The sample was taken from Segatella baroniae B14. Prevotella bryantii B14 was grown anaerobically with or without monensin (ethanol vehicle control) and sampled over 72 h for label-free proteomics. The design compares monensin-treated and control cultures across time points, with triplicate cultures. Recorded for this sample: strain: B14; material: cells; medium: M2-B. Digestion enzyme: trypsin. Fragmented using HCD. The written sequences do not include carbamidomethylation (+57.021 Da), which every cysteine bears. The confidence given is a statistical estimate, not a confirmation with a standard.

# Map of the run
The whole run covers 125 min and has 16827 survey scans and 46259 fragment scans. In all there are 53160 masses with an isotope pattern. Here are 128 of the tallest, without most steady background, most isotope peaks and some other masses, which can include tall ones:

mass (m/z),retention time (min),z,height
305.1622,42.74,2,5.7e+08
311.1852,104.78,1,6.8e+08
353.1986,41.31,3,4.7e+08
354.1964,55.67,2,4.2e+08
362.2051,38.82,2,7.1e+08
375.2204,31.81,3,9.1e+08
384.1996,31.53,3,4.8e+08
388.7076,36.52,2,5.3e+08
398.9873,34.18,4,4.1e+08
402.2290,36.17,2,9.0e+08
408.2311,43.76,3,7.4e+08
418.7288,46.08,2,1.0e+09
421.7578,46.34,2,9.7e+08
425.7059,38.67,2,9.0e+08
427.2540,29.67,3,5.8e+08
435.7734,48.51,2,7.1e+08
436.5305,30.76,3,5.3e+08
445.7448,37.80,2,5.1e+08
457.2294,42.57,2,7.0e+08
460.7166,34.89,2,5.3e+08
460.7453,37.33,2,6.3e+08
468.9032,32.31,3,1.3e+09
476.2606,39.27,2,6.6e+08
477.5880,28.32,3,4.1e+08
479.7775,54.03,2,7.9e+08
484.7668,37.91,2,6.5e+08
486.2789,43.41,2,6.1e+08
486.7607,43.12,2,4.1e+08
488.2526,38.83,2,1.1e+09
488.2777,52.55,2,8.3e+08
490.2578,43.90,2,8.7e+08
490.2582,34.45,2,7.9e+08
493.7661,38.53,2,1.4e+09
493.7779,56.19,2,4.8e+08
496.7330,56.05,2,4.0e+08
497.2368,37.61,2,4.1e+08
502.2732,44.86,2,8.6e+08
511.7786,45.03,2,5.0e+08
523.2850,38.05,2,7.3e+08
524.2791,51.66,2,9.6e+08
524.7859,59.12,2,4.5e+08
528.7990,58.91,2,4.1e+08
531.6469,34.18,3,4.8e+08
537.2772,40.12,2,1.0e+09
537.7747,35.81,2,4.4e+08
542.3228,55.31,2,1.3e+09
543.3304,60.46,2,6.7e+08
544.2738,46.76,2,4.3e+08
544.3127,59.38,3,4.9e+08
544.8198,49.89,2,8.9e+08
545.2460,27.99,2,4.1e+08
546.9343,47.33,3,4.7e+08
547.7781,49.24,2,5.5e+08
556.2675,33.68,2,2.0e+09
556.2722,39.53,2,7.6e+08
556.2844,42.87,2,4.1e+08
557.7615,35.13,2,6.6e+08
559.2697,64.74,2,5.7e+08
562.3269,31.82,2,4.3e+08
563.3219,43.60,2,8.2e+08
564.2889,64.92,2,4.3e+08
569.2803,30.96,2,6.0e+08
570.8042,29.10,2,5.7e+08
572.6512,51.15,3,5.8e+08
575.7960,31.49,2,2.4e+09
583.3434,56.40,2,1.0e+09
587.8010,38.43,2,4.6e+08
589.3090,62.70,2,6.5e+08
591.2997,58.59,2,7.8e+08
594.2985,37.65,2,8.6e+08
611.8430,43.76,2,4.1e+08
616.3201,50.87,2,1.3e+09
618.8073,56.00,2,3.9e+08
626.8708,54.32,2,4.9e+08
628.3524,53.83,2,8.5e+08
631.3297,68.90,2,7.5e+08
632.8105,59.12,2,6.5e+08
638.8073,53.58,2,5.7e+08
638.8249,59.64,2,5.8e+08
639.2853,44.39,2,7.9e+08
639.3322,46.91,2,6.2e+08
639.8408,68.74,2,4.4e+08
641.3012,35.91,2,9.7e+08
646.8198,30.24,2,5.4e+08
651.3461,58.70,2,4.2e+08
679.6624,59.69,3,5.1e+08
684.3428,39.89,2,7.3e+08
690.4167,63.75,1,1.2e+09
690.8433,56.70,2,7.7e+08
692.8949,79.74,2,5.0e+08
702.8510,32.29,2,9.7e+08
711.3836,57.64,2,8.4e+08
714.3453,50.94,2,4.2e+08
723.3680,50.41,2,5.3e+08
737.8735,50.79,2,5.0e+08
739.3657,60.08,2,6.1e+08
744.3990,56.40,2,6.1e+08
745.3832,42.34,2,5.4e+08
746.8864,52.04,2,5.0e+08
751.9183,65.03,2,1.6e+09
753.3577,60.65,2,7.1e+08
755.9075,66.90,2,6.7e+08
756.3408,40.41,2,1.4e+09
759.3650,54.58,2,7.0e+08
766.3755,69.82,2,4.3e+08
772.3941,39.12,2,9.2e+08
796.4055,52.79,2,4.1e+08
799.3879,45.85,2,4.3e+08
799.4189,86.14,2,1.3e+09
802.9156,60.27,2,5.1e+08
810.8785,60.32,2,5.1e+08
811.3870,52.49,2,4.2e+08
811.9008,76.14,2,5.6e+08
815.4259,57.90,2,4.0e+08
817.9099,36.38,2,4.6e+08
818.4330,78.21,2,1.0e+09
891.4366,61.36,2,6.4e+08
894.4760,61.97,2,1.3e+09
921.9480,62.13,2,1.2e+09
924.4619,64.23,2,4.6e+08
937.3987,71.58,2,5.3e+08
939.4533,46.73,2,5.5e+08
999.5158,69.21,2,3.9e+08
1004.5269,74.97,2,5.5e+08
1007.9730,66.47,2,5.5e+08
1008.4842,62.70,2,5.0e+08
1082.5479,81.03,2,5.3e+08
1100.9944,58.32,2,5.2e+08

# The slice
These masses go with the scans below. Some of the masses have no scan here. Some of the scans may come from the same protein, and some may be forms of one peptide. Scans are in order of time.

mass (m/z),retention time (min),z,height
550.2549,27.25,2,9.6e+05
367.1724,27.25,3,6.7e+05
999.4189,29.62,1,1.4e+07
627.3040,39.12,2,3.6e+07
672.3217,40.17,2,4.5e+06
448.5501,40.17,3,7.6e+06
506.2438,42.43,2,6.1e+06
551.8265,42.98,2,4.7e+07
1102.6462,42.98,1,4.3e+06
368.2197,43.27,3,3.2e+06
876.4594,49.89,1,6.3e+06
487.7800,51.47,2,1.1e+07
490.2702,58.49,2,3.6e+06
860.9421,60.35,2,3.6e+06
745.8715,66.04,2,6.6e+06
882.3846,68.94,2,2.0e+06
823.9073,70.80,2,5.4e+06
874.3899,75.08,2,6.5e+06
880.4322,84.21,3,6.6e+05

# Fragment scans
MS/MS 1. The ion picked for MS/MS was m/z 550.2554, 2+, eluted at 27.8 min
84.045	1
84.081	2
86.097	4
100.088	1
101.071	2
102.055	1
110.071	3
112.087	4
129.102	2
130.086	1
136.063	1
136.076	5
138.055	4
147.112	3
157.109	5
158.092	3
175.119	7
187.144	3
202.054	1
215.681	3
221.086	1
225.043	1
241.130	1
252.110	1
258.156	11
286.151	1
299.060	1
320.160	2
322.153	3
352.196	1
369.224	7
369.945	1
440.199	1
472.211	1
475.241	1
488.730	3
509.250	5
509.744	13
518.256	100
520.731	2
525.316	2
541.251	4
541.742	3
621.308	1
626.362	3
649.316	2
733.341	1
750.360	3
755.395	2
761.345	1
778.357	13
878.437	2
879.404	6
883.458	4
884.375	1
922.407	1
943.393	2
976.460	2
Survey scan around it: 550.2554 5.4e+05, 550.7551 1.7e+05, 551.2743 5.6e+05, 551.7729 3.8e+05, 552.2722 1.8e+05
Assigned peaks:
  84.045 Imm-E-H2O
  102.055 Imm-E
  112.087 Imm-R-NH3
  136.076 Imm-Y
  157.109 y1-H2O
  158.092 y1-NH3
  175.119 y1
  258.156 y2-CH4SO
  322.153 y2
  472.211 y7 2+
  518.256 prec-CH4SO 2+
  541.251 prec-H2O 2+
  541.742 prec-NH3 2+
  649.316 b5
  750.360 a6
  778.357 b6
  879.404 y7-CH4SO
  943.393 y7
Possible sequences:
1) RPMTYEM[Oxidation]R (highly likely)

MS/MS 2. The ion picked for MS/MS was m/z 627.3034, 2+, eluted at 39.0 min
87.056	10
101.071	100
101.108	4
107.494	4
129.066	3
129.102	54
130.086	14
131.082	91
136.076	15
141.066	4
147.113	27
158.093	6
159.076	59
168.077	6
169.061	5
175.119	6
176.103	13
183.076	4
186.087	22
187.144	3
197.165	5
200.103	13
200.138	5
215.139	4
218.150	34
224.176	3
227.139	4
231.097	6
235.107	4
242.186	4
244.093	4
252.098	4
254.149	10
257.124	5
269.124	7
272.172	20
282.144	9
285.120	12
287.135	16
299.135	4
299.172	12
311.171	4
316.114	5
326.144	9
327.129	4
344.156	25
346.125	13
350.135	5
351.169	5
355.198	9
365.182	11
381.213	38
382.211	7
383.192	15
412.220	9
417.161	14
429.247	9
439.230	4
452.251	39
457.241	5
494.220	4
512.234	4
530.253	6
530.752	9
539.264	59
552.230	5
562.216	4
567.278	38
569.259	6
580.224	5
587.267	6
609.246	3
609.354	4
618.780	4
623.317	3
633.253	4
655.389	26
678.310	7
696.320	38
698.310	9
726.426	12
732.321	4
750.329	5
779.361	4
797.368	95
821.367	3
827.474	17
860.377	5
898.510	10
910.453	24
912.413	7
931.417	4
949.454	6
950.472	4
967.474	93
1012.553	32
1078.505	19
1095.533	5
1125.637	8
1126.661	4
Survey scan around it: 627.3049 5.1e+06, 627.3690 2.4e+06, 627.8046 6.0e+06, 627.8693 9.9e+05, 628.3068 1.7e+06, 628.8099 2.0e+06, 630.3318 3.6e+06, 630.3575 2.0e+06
Assigned peaks:
  101.071 Imm-Q
  101.108 Imm-K
  129.102 y1-H2O
  130.086 y1-NH3
  131.082 a2
  136.076 Imm-Y
  141.066 b2-H2O
  147.113 y1
  158.093 QG-CO internal
  159.076 b2
  186.087 QG internal
  187.144 LT-CO internal
  200.103 AQ internal
  200.138 y2-H2O
  215.139 LT internal
  218.150 y2
  231.097 TE internal
  235.107 AY internal
  257.124 AQG internal
  269.124 b3-H2O
  287.135 b3
  299.172 QGL internal
  316.114 EDA internal
  326.144 b4-H2O
  327.129 b4-NH3
  344.156 b4
  346.125 TED internal
  350.135 DAY internal
  381.213 y3
  417.161 TEDA internal
  429.247 a5
  439.230 b5-H2O
  452.251 y4
  457.241 b5
  539.264 y10-H2O 2+
  567.278 y5
  678.310 y6-H2O
  696.320 y6
  779.361 y7-H2O
  797.368 y7
  910.453 y8
  949.454 y9-H2O
  967.474 y9
  1078.505 y10-NH3
  1095.533 y10
Possible sequences:
1) SAQGLTEDAYAK (almost certain)

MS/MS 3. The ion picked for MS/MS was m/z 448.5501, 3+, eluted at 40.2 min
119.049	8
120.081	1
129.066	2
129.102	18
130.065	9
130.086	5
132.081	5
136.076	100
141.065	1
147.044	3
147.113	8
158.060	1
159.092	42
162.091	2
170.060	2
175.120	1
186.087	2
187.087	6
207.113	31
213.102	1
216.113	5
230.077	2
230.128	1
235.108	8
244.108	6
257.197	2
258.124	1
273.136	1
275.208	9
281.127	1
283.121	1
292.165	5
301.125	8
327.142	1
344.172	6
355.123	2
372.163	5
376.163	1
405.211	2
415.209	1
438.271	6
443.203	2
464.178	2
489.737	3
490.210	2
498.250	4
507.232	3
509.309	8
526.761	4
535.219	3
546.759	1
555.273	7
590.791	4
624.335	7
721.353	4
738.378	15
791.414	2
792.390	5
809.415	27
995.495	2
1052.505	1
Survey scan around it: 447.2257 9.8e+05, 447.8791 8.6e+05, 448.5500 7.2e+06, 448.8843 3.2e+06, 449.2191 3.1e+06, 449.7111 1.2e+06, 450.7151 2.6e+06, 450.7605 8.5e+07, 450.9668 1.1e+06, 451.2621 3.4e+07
Assigned peaks:
  129.066 AG internal
  129.102 y1-H2O
  130.086 y1-NH3
  136.076 Imm-Y
  147.113 y1
  159.092 Imm-W
  186.087 AN internal
  207.113 a2
  216.113 GW-CO internal
  230.077 ND internal
  230.128 WA-CO internal
  235.108 b2
  244.108 GW internal
  257.197 y2-H2O
  258.124 WA internal
  275.208 y2
  292.165 YK internal
  372.163 WAN internal
  405.211 y7 2+
  438.271 y3
  464.178 NDAY internal
  489.737 y8-NH3 2+
  498.250 y8 2+
  509.309 y4
  526.761 y9 2+
  546.759 y10-NH3 2+
  555.273 y10 2+
  590.791 y11 2+
  624.335 y5
  721.353 y6-NH3
  738.378 y6
  792.390 y7-NH3
  809.415 y7
  995.495 y8
Possible sequences:
1) YAGGWANDAYKK (almost certain)

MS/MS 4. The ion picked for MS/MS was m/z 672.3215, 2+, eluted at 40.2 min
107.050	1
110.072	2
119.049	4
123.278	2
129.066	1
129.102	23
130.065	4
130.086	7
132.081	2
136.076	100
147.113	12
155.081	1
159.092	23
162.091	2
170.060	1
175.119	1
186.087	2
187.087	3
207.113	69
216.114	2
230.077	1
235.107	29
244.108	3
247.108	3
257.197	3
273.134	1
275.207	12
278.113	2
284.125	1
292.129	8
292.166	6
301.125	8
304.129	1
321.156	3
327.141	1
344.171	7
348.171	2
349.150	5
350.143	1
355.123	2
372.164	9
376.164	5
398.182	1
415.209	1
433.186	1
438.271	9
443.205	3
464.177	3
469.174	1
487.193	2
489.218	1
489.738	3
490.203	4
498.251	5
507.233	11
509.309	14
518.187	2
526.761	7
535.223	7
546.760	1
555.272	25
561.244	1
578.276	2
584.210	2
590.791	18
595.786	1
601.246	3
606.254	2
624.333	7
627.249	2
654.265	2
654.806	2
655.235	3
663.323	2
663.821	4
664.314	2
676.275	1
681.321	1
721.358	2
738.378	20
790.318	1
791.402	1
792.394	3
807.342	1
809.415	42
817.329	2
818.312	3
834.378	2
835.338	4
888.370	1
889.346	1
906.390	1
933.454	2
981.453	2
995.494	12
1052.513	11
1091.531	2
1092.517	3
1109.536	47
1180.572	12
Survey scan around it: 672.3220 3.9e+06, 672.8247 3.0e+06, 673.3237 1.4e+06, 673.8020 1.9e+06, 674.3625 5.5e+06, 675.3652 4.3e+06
The same neutral mass as scan 3, at another charge and at about the same time. Recurring here: scan 3's y5, y6, y7, y8, y8 2+, y9 2+, y10 2+ and y11 2+.
Assigned peaks:
  129.066 AG internal
  129.102 y1-H2O
  130.086 y1-NH3
  136.076 Imm-Y
  147.113 y1
  159.092 Imm-W
  186.087 AN internal
  207.113 a2
  216.114 GW-CO internal
  230.077 ND internal
  235.107 b2
  244.108 GW internal
  257.197 y2-H2O
  275.207 y2
  292.129 b3
  292.166 YK internal
  321.156 a4
  349.150 b4
  372.164 WAN internal
  438.271 y3
  464.177 NDAY internal
  487.193 WAND internal
  489.738 y8-NH3 2+
  498.251 y8 2+
  509.309 y4
  526.761 y9 2+
  546.760 y10-NH3 2+
  555.272 y10 2+
  590.791 y11 2+
  624.333 y5
  663.323 prec-H2O 2+
  663.821 prec-H2O 2+ isotope
  721.358 y6-NH3
  738.378 y6
  791.402 y7-H2O
  792.394 y7-NH3
  807.342 a8
  809.415 y7
  817.329 b8-H2O
  818.312 b8-NH3
  835.338 b8
  888.370 b9-H2O
  889.346 b9-NH3
  995.494 y8
  1052.513 y9
  1091.531 y10-H2O
  1092.517 y10-NH3
  1109.536 y10
  1180.572 y11
Possible sequences:
1) YAGGWANDAYKK (almost certain)

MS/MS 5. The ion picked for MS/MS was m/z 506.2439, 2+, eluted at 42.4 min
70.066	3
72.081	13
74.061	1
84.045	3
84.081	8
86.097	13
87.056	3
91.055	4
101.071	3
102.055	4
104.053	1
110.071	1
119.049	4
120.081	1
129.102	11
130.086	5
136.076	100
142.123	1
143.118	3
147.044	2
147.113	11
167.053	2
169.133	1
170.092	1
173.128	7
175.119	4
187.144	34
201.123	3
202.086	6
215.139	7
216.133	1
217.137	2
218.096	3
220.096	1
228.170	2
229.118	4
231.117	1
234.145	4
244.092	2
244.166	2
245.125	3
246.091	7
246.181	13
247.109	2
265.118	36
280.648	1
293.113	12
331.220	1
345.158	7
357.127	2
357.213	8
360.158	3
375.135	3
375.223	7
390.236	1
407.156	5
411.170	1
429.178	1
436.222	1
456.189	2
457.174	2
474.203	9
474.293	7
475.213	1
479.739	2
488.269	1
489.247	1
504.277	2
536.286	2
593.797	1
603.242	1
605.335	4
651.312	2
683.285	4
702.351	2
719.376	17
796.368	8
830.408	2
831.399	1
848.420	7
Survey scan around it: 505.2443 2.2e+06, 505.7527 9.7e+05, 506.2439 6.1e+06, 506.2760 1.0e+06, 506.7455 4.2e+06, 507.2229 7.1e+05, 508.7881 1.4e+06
Assigned peaks:
  72.081 Imm-V
  84.045 Imm-E-H2O
  84.081 Imm-K-NH3
  87.056 Imm-N
  102.055 Imm-E
  104.053 Imm-M
  129.102 y1-H2O
  130.086 y1-NH3
  136.076 Imm-Y
  147.113 y1
  201.123 VE-CO internal
  218.096 NM-CO internal
  228.170 y2-H2O
  229.118 VE internal
  231.117 MV internal
  244.092 EN internal
  246.091 NM internal
  246.181 y2
  265.118 a2
  293.113 b2
  345.158 NMV internal
  357.213 y3-H2O
  360.158 MVE internal
  375.135 ENM internal
  375.223 y3
  407.156 b3
  474.203 ENMV internal
  474.293 y4
  605.335 y5
  702.351 y6-NH3
  719.376 y6
  830.408 y7-H2O
  831.399 y7-NH3
  848.420 y7
Possible sequences:
1) YENMVEVK (almost certain)

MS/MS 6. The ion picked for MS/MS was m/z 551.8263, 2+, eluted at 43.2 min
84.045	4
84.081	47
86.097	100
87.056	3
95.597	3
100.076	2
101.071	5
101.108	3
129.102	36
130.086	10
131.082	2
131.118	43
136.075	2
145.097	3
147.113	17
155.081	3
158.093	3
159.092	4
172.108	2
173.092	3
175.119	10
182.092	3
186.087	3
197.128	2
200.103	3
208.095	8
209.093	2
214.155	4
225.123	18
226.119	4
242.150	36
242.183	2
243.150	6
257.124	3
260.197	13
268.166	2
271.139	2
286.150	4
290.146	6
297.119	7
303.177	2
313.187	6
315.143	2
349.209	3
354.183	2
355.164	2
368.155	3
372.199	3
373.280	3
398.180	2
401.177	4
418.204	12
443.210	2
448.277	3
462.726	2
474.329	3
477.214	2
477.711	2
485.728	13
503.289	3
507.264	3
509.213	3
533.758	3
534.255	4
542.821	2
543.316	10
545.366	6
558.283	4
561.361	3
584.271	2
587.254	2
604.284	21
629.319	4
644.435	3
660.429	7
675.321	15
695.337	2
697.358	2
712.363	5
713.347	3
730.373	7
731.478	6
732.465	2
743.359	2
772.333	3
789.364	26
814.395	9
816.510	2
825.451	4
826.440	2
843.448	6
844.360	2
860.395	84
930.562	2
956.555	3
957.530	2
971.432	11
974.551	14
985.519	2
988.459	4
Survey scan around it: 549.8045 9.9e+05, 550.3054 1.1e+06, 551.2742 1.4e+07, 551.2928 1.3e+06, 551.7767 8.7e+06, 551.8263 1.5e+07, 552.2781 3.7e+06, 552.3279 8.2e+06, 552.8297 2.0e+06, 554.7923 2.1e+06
Assigned peaks:
  84.045 Imm-E-H2O
  84.081 Imm-K-NH3
  86.097 Imm-L/I
  87.056 Imm-N
  101.108 a1
  129.102 y1-H2O
  130.086 y1-NH3
  147.113 y1
  226.119 b2-NH3
  260.197 y2
  355.164 b3-NH3
  373.280 y3
  474.329 y4
  542.821 prec-H2O 2+
  543.316 prec-NH3 2+
  545.366 y5
  558.283 b5
  629.319 b6
  644.435 y6
  712.363 b7-H2O
  713.347 b7-NH3
  730.373 b7
  825.451 b8-H2O
  826.440 b8-NH3
  843.448 b8
  957.530 y9-NH3
  974.551 y9
Possible sequences:
1) KNESVATILK (almost certain)
Likely co-fragmented peptide: ATNGVVIVTTK [z=2] - b2 173.092, y3 349.209, y4 448.277, y5 561.361, y6 660.429, y9 930.562

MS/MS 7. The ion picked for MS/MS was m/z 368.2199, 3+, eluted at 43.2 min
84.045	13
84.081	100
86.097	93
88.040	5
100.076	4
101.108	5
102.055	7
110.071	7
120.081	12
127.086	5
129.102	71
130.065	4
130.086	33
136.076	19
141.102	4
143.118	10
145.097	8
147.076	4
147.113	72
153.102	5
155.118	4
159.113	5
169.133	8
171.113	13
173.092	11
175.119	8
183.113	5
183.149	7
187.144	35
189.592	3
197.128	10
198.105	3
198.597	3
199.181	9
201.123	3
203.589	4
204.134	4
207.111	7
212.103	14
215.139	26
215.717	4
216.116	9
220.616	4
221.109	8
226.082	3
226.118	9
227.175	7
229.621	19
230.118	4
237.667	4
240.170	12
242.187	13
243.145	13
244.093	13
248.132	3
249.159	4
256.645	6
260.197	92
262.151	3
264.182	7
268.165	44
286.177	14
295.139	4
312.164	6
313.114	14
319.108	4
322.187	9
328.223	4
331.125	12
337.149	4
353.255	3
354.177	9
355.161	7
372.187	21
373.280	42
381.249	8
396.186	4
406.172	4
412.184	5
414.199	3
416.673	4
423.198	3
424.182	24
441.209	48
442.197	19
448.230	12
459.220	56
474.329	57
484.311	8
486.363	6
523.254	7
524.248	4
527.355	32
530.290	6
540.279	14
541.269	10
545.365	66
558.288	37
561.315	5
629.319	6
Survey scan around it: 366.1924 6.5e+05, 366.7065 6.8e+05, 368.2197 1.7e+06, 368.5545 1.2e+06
The same neutral mass as scan 6, at another charge and at about the same time. Recurring here: scan 6's b5, b6, y1, y2, y3, y4 and y5.
Assigned peaks:
  84.045 Imm-E-H2O
  84.081 Imm-K-NH3
  86.097 Imm-L/I
  101.108 a1
  102.055 Imm-E
  129.102 y1-H2O
  130.086 y1-NH3
  143.118 VA-CO internal
  145.097 AT-CO internal
  147.113 y1
  171.113 VA internal
  173.092 AT internal
  187.144 y3 2+
  197.128 TI-H2O internal
  199.181 IL-CO internal
  215.139 TI internal
  221.109 b4-H2O 2+
  226.082 NE-H2O internal
  226.118 b2-NH3
  227.175 IL internal
  237.667 y4 2+
  242.187 y2-H2O
  243.145 b2
  244.093 NE internal
  260.197 y2
  264.182 y5-H2O 2+
  268.165 ATI-H2O internal
  286.177 ATI internal
  313.114 NES-H2O internal
  328.223 TIL internal
  331.125 NES internal
  354.177 b3-H2O
  355.161 b3-NH3
  372.187 b3
  373.280 y3
  441.209 b4-H2O
  442.197 b4-NH3
  459.220 b4
  474.329 y4
  527.355 y5-H2O
  530.290 a5
  540.279 b5-H2O
  545.365 y5
  558.288 b5
  629.319 b6
Possible sequences:
1) KNESVATILK (almost certain)

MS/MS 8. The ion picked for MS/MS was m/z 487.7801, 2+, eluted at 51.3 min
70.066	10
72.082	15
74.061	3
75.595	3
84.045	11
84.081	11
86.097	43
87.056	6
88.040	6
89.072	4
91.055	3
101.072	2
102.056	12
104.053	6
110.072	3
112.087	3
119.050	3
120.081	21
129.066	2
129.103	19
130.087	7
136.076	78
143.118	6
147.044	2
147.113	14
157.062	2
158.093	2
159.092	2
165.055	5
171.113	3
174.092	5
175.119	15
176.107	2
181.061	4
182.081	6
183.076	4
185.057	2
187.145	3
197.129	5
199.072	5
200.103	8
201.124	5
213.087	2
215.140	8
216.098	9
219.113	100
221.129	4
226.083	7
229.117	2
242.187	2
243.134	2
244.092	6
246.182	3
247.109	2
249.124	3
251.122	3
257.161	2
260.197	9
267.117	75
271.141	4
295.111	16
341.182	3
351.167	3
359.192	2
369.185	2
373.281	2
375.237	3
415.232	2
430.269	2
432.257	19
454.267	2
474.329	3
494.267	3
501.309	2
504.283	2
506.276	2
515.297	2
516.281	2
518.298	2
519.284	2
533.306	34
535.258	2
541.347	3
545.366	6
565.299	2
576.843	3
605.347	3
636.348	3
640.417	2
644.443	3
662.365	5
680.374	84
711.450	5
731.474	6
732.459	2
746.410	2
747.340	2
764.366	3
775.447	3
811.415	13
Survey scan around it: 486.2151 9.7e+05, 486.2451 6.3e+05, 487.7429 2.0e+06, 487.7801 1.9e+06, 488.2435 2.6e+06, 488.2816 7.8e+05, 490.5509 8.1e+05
Compared with scan 7, the neutral mass is about 128.09 Da lighter. Recurring here: that scan's y1, y2, y3, y4 and y5. Shifted by that mass: that scan's b3 to 244.092 (b2 here).
Assigned peaks:
  72.082 Imm-V
  74.061 Imm-T
  84.045 Imm-E-H2O
  84.081 Imm-K-NH3
  86.097 Imm-L/I
  87.056 a1
  102.056 Imm-E
  129.103 y1-H2O
  130.087 y1-NH3
  147.113 y1
  216.098 a2
  226.083 b2-H2O
  242.187 y2-H2O
  244.092 b2
  260.197 y2
  373.281 y3
  474.329 y4
  545.366 y5
  731.474 y7
  811.415 b8-NH3
Possible sequences:
1) NESVATILK (highly likely)
Likely co-fragmented peptide: YMFTGTVR [z=2] - y1 175.119, b2 295.111, y3 375.237, y4 432.257, y5 533.306, y6 680.374

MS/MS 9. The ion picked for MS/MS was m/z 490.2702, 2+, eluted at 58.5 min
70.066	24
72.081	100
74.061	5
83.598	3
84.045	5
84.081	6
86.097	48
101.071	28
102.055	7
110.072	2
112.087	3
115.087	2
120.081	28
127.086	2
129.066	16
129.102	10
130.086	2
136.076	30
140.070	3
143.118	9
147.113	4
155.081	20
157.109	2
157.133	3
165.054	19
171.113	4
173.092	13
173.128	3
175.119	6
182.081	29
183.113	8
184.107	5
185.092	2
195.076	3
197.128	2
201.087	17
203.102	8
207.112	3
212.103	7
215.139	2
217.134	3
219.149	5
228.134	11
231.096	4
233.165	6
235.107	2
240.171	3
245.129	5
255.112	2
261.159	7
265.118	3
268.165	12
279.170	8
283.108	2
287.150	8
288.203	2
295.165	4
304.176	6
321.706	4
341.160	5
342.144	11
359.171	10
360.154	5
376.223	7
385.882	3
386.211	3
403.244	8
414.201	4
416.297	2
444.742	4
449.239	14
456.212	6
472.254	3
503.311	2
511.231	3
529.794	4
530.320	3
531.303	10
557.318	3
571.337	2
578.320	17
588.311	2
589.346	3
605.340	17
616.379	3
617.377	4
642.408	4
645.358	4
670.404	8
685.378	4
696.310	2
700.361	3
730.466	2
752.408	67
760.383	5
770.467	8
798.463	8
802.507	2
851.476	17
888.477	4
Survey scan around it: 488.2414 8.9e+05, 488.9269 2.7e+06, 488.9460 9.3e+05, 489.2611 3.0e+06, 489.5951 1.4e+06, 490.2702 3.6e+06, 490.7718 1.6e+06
Assigned peaks:
  70.066 Imm-P
  72.081 Imm-V
  86.097 Imm-L/I
  101.071 a2
  112.087 Imm-R-NH3
  120.081 Imm-F
  127.086 PG-CO internal
  129.066 b2
  136.076 Imm-Y
  143.118 AV-CO internal
  155.081 PG internal
  171.113 AV internal
  182.081 y1
  228.134 b3
  268.165 PGL internal
  295.165 y2
  304.176 FR internal
  403.244 VFR internal
  449.239 y4
  503.311 a5
  531.303 b5
  588.311 y5-NH3
  605.340 y5
  685.378 b7
  752.408 y6
  770.467 a8
  798.463 b8
  851.476 y7
Possible sequences:
1) GAVFRPGLY (almost certain)

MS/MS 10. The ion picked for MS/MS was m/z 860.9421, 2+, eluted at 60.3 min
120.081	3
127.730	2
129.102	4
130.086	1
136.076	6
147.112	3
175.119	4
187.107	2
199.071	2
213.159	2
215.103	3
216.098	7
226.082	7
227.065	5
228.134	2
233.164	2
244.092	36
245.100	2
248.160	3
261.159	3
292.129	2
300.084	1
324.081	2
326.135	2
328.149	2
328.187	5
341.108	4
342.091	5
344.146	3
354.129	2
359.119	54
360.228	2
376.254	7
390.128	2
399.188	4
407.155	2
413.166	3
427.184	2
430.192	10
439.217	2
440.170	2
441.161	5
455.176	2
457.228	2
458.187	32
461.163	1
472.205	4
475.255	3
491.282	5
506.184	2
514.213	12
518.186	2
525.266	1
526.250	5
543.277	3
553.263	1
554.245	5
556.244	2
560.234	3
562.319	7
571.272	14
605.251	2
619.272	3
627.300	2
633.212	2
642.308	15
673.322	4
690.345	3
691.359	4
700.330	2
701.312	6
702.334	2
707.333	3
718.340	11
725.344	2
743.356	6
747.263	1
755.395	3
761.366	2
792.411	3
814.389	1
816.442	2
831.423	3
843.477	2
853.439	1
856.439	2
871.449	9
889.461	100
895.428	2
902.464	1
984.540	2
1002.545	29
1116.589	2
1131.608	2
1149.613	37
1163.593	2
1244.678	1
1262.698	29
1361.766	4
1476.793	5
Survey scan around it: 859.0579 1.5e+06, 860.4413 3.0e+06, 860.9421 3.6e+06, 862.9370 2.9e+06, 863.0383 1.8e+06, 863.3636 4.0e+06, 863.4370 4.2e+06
Assigned peaks:
  120.081 Imm-F
  129.102 y1-H2O
  130.086 y1-NH3
  147.112 y1
  187.107 DV-CO internal
  213.159 VL internal
  215.103 DV internal
  216.098 a2
  226.082 b2-H2O
  227.065 b2-NH3
  233.164 LF-CO internal
  244.092 b2
  248.160 y2
  261.159 LF internal
  326.135 EDV-H2O internal
  328.149 PTE internal
  328.187 DVL internal
  341.108 b3-H2O
  342.091 b3-NH3
  344.146 EDV internal
  359.119 b3
  360.228 VLF internal
  376.254 y3
  399.188 PTEA internal
  430.192 a4
  441.161 b4-NH3
  457.228 EDVL internal
  458.187 b4
  475.255 DVLF internal
  491.282 y4
  514.213 PTEAD internal
  543.277 a5
  553.263 b5-H2O
  554.245 b5-NH3
  562.319 y5
  571.272 b5
  642.308 PTEADK internal
  690.345 a6
  691.359 y6
  700.330 b6-H2O
  701.312 b6-NH3
  718.340 b6
  792.411 y7
  831.423 b7
  871.449 y8-H2O
  889.461 y8
  984.540 y9-H2O
  1002.545 y9
  1131.608 y10-H2O
  1149.613 y10
  1244.678 y11-H2O
  1262.698 y11
  1361.766 y12
  1476.793 y13
Possible sequences:
1) NEDVLFIPTEADKTK via the M+1 peak (about even)
2) NEDVIFIPTEADKTK via the M+1 peak (about even)
Mass alone cannot separate the I and L versions.

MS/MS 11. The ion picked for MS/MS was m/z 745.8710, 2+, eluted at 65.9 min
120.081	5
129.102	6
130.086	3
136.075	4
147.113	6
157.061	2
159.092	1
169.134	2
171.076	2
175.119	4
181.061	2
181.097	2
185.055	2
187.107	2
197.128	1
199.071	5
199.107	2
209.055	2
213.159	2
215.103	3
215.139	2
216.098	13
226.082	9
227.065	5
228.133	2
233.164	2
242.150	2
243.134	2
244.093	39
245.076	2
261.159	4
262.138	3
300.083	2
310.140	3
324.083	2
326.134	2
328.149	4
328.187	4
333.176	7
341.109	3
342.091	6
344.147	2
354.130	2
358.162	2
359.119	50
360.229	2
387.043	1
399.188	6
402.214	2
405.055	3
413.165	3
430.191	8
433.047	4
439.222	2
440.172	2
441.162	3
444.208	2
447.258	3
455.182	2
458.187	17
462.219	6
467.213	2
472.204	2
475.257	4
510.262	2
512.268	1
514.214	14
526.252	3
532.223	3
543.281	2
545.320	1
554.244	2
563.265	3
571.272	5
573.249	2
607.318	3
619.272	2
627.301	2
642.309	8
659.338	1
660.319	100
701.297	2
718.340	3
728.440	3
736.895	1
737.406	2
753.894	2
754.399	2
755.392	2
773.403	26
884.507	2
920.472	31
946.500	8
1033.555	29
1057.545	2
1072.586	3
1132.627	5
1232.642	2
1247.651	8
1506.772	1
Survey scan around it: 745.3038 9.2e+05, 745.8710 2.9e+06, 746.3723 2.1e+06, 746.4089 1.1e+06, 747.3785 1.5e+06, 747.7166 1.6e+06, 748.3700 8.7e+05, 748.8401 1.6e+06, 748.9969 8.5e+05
Assigned peaks:
  120.081 Imm-F
  129.102 y1-H2O
  130.086 y1-NH3
  147.113 y1
  181.097 PT-H2O internal
  187.107 DV-CO internal
  199.107 PT internal
  213.159 VL internal
  215.103 DV internal
  216.098 a2
  226.082 b2-H2O
  227.065 b2-NH3
  233.164 LF-CO internal
  244.093 b2
  245.076 ED internal
  261.159 LF internal
  262.138 y2
  310.140 PTE-H2O internal
  326.134 EDV-H2O internal
  328.149 PTE internal
  328.187 DVL internal
  333.176 y3
  341.109 b3-H2O
  342.091 b3-NH3
  344.147 EDV internal
  359.119 b3
  360.229 VLF internal
  399.188 PTEA internal
  430.191 a4
  441.162 b4-NH3
  444.208 y4-H2O
  458.187 b4
  462.219 y4
  475.257 DVLF internal
  514.214 PTEAD internal
  554.244 b5-NH3
  563.265 y5
  571.272 b5
  642.309 y6-H2O
  660.319 y6
  718.340 b6
  755.392 y7-H2O
  773.403 y7
  920.472 y8
  1033.555 y9
  1132.627 y10
  1247.651 y11
Possible sequences:
1) NEDVLFIPTEADK (about even)
2) NEDVIFIPTEADK (about even)
Mass alone cannot separate the I and L versions.

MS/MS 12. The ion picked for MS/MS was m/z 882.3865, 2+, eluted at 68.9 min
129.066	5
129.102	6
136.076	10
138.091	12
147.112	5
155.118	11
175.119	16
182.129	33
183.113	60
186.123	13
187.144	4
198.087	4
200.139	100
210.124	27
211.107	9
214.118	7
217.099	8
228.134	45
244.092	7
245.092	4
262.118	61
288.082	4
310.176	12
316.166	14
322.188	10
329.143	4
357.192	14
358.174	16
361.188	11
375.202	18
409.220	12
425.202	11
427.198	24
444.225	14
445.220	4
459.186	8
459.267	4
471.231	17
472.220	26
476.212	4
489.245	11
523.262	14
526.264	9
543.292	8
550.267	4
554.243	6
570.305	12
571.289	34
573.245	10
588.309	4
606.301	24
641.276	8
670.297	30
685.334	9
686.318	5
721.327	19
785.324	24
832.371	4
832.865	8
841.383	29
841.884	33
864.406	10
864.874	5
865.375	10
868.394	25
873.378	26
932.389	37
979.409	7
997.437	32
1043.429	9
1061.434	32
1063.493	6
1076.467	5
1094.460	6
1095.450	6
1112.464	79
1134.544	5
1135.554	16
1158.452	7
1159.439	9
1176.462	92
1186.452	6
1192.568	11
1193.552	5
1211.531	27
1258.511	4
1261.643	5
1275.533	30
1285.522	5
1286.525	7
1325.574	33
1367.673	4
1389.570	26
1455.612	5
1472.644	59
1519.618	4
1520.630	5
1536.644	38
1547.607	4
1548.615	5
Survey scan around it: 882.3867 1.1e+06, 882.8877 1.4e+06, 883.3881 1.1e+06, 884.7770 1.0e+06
Assigned peaks:
  175.119 y1
  186.123 NV-CO internal
  200.139 a2
  210.124 b2-H2O
  211.107 b2-NH3
  214.118 NV internal
  228.134 b2
  262.118 FN internal
  322.188 y2
  329.143 NVD internal
  357.192 b3-H2O
  358.174 b3-NH3
  361.188 VFN internal
  375.202 b3
  409.220 y3
  471.231 b4-H2O
  472.220 b4-NH3
  476.212 FNVD internal
  489.245 b4
  523.262 y4
  570.305 b5-H2O
  571.289 b5-NH3
  588.309 b5
  606.301 y5-CH4SO
  670.297 y5
  685.334 b6-H2O
  686.318 b6-NH3
  721.327 y6-CH4SO
  785.324 y6
  868.394 y7-CH4SO
  873.378 prec-H2O 2+
  932.389 y7
  997.437 y8-CH4SO
  1043.429 y8-H2O
  1061.434 y8
  1076.467 b9-H2O
  1112.464 y9-CH4SO
  1158.452 y9-H2O
  1159.439 y9-NH3
  1176.462 y9
  1211.531 y10-CH4SO
  1258.511 y10-NH3
  1275.533 y10
  1325.574 y11-CH4SO
  1389.570 y11
  1472.644 y12-CH4SO
  1519.618 y12-NH3
  1520.630 y12-NH3 isotope
  1536.644 y12
Possible sequences:
1) QVFNVDEFDM[Oxidation]NSFR (almost certain)

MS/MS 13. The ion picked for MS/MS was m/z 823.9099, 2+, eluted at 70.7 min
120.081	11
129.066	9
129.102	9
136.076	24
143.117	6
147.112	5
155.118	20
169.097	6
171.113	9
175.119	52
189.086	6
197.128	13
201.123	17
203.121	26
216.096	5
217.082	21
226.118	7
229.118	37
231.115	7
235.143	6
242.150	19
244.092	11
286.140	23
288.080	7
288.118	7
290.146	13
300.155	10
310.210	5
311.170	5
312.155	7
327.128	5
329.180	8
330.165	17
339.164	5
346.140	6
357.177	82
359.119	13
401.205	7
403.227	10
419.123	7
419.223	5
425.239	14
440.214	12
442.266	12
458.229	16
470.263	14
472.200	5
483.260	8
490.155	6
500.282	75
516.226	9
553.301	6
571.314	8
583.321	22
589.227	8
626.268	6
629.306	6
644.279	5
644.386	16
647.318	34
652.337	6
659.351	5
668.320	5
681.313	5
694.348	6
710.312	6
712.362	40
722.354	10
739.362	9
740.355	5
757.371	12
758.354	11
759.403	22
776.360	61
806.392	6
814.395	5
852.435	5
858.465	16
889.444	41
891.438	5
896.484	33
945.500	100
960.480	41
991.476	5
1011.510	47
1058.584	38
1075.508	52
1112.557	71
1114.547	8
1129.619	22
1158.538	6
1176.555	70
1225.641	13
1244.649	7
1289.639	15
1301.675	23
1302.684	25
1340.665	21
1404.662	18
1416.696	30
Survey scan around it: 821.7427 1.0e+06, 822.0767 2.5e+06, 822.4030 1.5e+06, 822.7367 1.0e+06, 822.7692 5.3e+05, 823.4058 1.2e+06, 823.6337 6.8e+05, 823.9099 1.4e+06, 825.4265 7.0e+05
Assigned peaks:
  175.119 y1
  203.121 a2
  231.115 b2
  244.092 GDA internal
  288.080 DGD internal
  290.146 y2
  300.155 DAI internal
  346.140 b3
  359.119 DGDA internal
  403.227 y3
  419.123 MDGD internal
  589.227 b6
  759.403 y6
  858.465 y7
  945.500 y8
  1058.584 y9
  1129.619 y10
  1244.649 y11
  1301.675 y12
  1302.684 y12 isotope
  1416.696 y13
Possible sequences:
1) VMDGDAISVDQILDR (highly likely)
Likely co-fragmented peptide: GAIDLTDAIEM[Oxidation]PLDR [z=2] - b2 129.066, b3 242.150, b4 357.177, b5 470.263, y4 500.282, y5 647.318, b8 757.371, y6 776.360, y7 889.444, y8 960.480, y9 1075.508, y10 1176.555, y11 1289.639, y12 1404.662

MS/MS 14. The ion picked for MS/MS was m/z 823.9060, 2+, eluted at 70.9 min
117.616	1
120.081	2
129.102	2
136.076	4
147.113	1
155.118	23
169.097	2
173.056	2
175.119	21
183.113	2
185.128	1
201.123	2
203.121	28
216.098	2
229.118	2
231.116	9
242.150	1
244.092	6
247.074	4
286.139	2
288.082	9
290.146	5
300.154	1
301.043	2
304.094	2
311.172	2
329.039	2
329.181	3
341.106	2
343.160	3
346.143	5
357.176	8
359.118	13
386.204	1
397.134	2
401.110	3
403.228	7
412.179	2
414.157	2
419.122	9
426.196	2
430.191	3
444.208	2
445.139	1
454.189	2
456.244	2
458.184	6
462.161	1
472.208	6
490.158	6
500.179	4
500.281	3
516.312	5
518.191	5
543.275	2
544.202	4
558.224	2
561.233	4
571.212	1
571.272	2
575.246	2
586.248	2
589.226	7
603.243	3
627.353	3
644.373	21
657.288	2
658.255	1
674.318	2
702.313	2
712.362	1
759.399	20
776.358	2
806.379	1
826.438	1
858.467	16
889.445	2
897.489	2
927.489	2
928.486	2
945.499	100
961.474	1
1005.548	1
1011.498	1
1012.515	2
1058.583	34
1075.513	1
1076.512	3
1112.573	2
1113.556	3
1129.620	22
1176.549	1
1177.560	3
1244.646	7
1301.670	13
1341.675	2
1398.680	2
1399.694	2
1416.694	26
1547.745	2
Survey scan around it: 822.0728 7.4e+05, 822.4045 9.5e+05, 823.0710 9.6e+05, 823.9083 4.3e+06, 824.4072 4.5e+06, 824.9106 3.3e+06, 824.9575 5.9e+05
Same precursor as scan 13 and at about the same time. Shared peaks include scan 13's y6, y7, y8, y9, y10, y11, y12 and y13.
Assigned peaks:
  173.056 DG internal
  175.119 y1
  183.113 IS-H2O internal
  185.128 AI internal
  201.123 IS internal
  203.121 a2
  216.098 DQ-CO internal
  229.118 LD internal
  231.116 b2
  242.150 QI internal
  244.092 DQ internal
  247.074 MD internal
  288.082 DGD internal
  290.146 y2
  300.154 DAI internal
  304.094 MDG internal
  343.160 VDQ internal
  346.143 b3
  357.176 DQI internal
  359.118 DGDA internal
  386.204 y3-NH3
  403.228 y3
  419.122 MDGD internal
  430.191 SVDQ internal
  456.244 VDQI internal
  500.179 b5-H2O
  516.312 y4
  518.191 b5
  561.233 a6
  571.212 b6-H2O
  589.226 b6
  644.373 y5
  674.318 a7
  702.313 b7
  759.399 y6
  858.467 y7
  927.489 y8-H2O
  945.499 y8
  1058.583 y9
  1129.620 y10
  1244.646 y11
  1301.670 y12
  1398.680 y13-H2O
  1399.694 y13-H2O isotope
  1416.694 y13
  1547.745 y14
Possible sequences:
1) VMDGDAISVDQILDR (almost certain)

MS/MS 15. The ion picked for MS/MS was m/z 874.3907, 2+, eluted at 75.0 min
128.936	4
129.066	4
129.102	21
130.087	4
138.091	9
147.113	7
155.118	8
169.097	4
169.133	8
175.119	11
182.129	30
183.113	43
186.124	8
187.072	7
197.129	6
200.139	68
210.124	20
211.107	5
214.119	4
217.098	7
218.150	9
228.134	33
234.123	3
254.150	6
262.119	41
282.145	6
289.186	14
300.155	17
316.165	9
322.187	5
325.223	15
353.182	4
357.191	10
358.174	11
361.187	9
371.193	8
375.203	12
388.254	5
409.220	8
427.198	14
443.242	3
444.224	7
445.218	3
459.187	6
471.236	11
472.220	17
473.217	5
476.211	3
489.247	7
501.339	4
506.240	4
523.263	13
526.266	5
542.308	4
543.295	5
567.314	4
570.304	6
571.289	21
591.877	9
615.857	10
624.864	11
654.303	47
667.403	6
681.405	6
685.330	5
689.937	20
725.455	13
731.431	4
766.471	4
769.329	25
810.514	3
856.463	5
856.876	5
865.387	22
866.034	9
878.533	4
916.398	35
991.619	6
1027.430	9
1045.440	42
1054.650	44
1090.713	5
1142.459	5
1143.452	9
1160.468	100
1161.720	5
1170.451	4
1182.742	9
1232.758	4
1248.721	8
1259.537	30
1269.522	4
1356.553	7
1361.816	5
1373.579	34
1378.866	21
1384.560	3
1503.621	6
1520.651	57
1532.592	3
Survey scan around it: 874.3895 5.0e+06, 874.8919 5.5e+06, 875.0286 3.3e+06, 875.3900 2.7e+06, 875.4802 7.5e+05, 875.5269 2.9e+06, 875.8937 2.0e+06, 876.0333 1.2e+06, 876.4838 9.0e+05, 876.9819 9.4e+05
Relative to scan 12, the neutral mass is about 15.99 Da lighter. Shared peaks include scan 12's b2, b3, b4, y1, y2, y3 and y4. Moved by the same mass: that scan's y5 to 654.303, y6 to 769.329, y7 to 916.398, y8 to 1045.440, y9 to 1160.468.
Assigned peaks:
  175.119 y1
  186.124 NV-CO internal
  200.139 a2
  210.124 b2-H2O
  211.107 b2-NH3
  214.119 NV internal
  228.134 b2
  234.123 FN-CO internal
  262.119 FN internal
  322.187 y2
  357.191 b3-H2O
  358.174 b3-NH3
  361.187 VFN internal
  375.203 b3
  409.220 y3
  471.236 b4-H2O
  472.220 b4-NH3
  476.211 FNVD internal
  489.247 b4
  506.240 y4-NH3
  523.263 y4
  570.304 b5-H2O
  571.289 b5-NH3
  654.303 y5
  685.330 b6-H2O
  769.329 y6
  865.387 prec-H2O 2+
  916.398 y7
  1027.430 y8-H2O
  1045.440 y8
  1142.459 y9-H2O
  1160.468 y9
  1259.537 y10
  1356.553 y11-NH3
  1373.579 y11
  1503.621 y12-NH3
  1520.651 y12
Possible sequences:
1) QVFNVDEFDMNSFR (almost certain)
Likely co-fragmented peptide: EGIAPVKPILTELVAAK [z=2] - y1 147.113, b2 187.072, y2 218.150, y3 289.186, b3 300.155, b4 371.193, y4 388.254, y5 501.339, b6 567.314, y7 731.431, y10 1054.650, y11 1182.742, b12 1248.721, y13 1378.866

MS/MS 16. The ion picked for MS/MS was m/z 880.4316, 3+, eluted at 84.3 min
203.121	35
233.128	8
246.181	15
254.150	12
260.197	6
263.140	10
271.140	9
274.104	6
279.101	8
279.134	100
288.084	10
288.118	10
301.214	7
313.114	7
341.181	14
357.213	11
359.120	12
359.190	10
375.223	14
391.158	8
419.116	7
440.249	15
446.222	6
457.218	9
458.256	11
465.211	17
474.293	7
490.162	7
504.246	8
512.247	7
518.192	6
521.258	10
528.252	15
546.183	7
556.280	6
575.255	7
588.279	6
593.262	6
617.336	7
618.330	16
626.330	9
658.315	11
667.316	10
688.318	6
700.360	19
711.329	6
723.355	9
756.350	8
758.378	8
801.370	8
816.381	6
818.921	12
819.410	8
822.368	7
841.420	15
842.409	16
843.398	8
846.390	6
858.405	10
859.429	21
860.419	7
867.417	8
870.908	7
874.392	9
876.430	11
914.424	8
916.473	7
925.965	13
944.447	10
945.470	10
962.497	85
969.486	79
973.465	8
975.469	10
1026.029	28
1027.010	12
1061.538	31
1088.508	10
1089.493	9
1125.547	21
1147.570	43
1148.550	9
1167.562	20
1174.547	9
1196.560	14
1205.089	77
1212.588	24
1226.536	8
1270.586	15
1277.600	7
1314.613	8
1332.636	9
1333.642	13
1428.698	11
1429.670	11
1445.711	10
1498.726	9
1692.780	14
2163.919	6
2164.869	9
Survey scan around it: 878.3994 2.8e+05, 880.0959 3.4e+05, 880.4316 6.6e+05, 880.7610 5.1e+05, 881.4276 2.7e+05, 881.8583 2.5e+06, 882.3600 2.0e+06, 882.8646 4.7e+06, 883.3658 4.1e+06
Against scan 5, the neutral mass is about 1627.80 Da heavier. The peaks in common include that scan's y2, y3 and y4.
Assigned peaks:
  203.121 a2
  246.181 y2
  288.084 DGD internal
  357.213 y3-H2O
  359.120 DGDA internal
  375.223 y3
  474.293 y4
  518.192 b5
  818.921 y13 2+
  867.417 y14-H2O 2+
  876.430 y14 2+
  925.965 y15 2+
  969.486 y16 2+
  1026.029 y17 2+
  1061.538 y18 2+
  1147.570 y20 2+
  1196.560 y21-NH3 2+
  1205.089 y21 2+
  1270.586 y22 2+
Possible sequences:
1) VMDGDAISVDQILDRYENMVEVK (almost certain)

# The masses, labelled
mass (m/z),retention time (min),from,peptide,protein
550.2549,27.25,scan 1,RPMTYEM[Oxidation]R,Putative polysaccharide biosynthesis protein (D8DUL9)
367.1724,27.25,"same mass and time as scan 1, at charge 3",RPMTYEM[Oxidation]R,Putative polysaccharide biosynthesis protein (D8DUL9)
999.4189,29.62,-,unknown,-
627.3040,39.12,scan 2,SAQGLTEDAYAK,Putative polysaccharide biosynthesis protein (D8DUL9)
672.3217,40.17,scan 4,YAGGWANDAYKK,Putative polysaccharide biosynthesis protein (D8DUL9)
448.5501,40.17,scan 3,YAGGWANDAYKK,Putative polysaccharide biosynthesis protein (D8DUL9)
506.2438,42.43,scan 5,YENMVEVK,Putative polysaccharide biosynthesis protein (D8DUL9)
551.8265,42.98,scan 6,KNESVATILK,Putative polysaccharide biosynthesis protein (D8DUL9)
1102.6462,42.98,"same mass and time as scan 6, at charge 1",KNESVATILK,Putative polysaccharide biosynthesis protein (D8DUL9)
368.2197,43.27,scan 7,KNESVATILK,Putative polysaccharide biosynthesis protein (D8DUL9)
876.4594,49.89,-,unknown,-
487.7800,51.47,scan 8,NESVATILK,Putative polysaccharide biosynthesis protein (D8DUL9)
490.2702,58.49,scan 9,GAVFRPGLY,Putative polysaccharide biosynthesis protein (D8DUL9)
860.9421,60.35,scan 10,NEDVLFIPTEADKTK via the M+1 peak (I or L uncertain),Putative polysaccharide biosynthesis protein (D8DUL9)
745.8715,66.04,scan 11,NEDVLFIPTEADK (I or L uncertain),Putative polysaccharide biosynthesis protein (D8DUL9)
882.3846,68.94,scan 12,QVFNVDEFDM[Oxidation]NSFR,Putative polysaccharide biosynthesis protein (D8DUL9)
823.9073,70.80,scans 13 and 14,VMDGDAISVDQILDR,Putative polysaccharide biosynthesis protein (D8DUL9)
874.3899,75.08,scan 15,QVFNVDEFDMNSFR,Putative polysaccharide biosynthesis protein (D8DUL9)
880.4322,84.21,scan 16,VMDGDAISVDQILDRYENMVEVK,Putative polysaccharide biosynthesis protein (D8DUL9)

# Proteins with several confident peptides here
- Scans 1, 2, 3, 4, 5, 6, 7, 8, 9, 10, 11, 12, 13, 14, 15 and 16: 12 peptides of Putative polysaccharide biosynthesis protein (PBR_2418, D8DUL9, Segatella baroniae). These scans cover residues 338-367, 380-425, 440-451 and 486-500 of its 817 residues.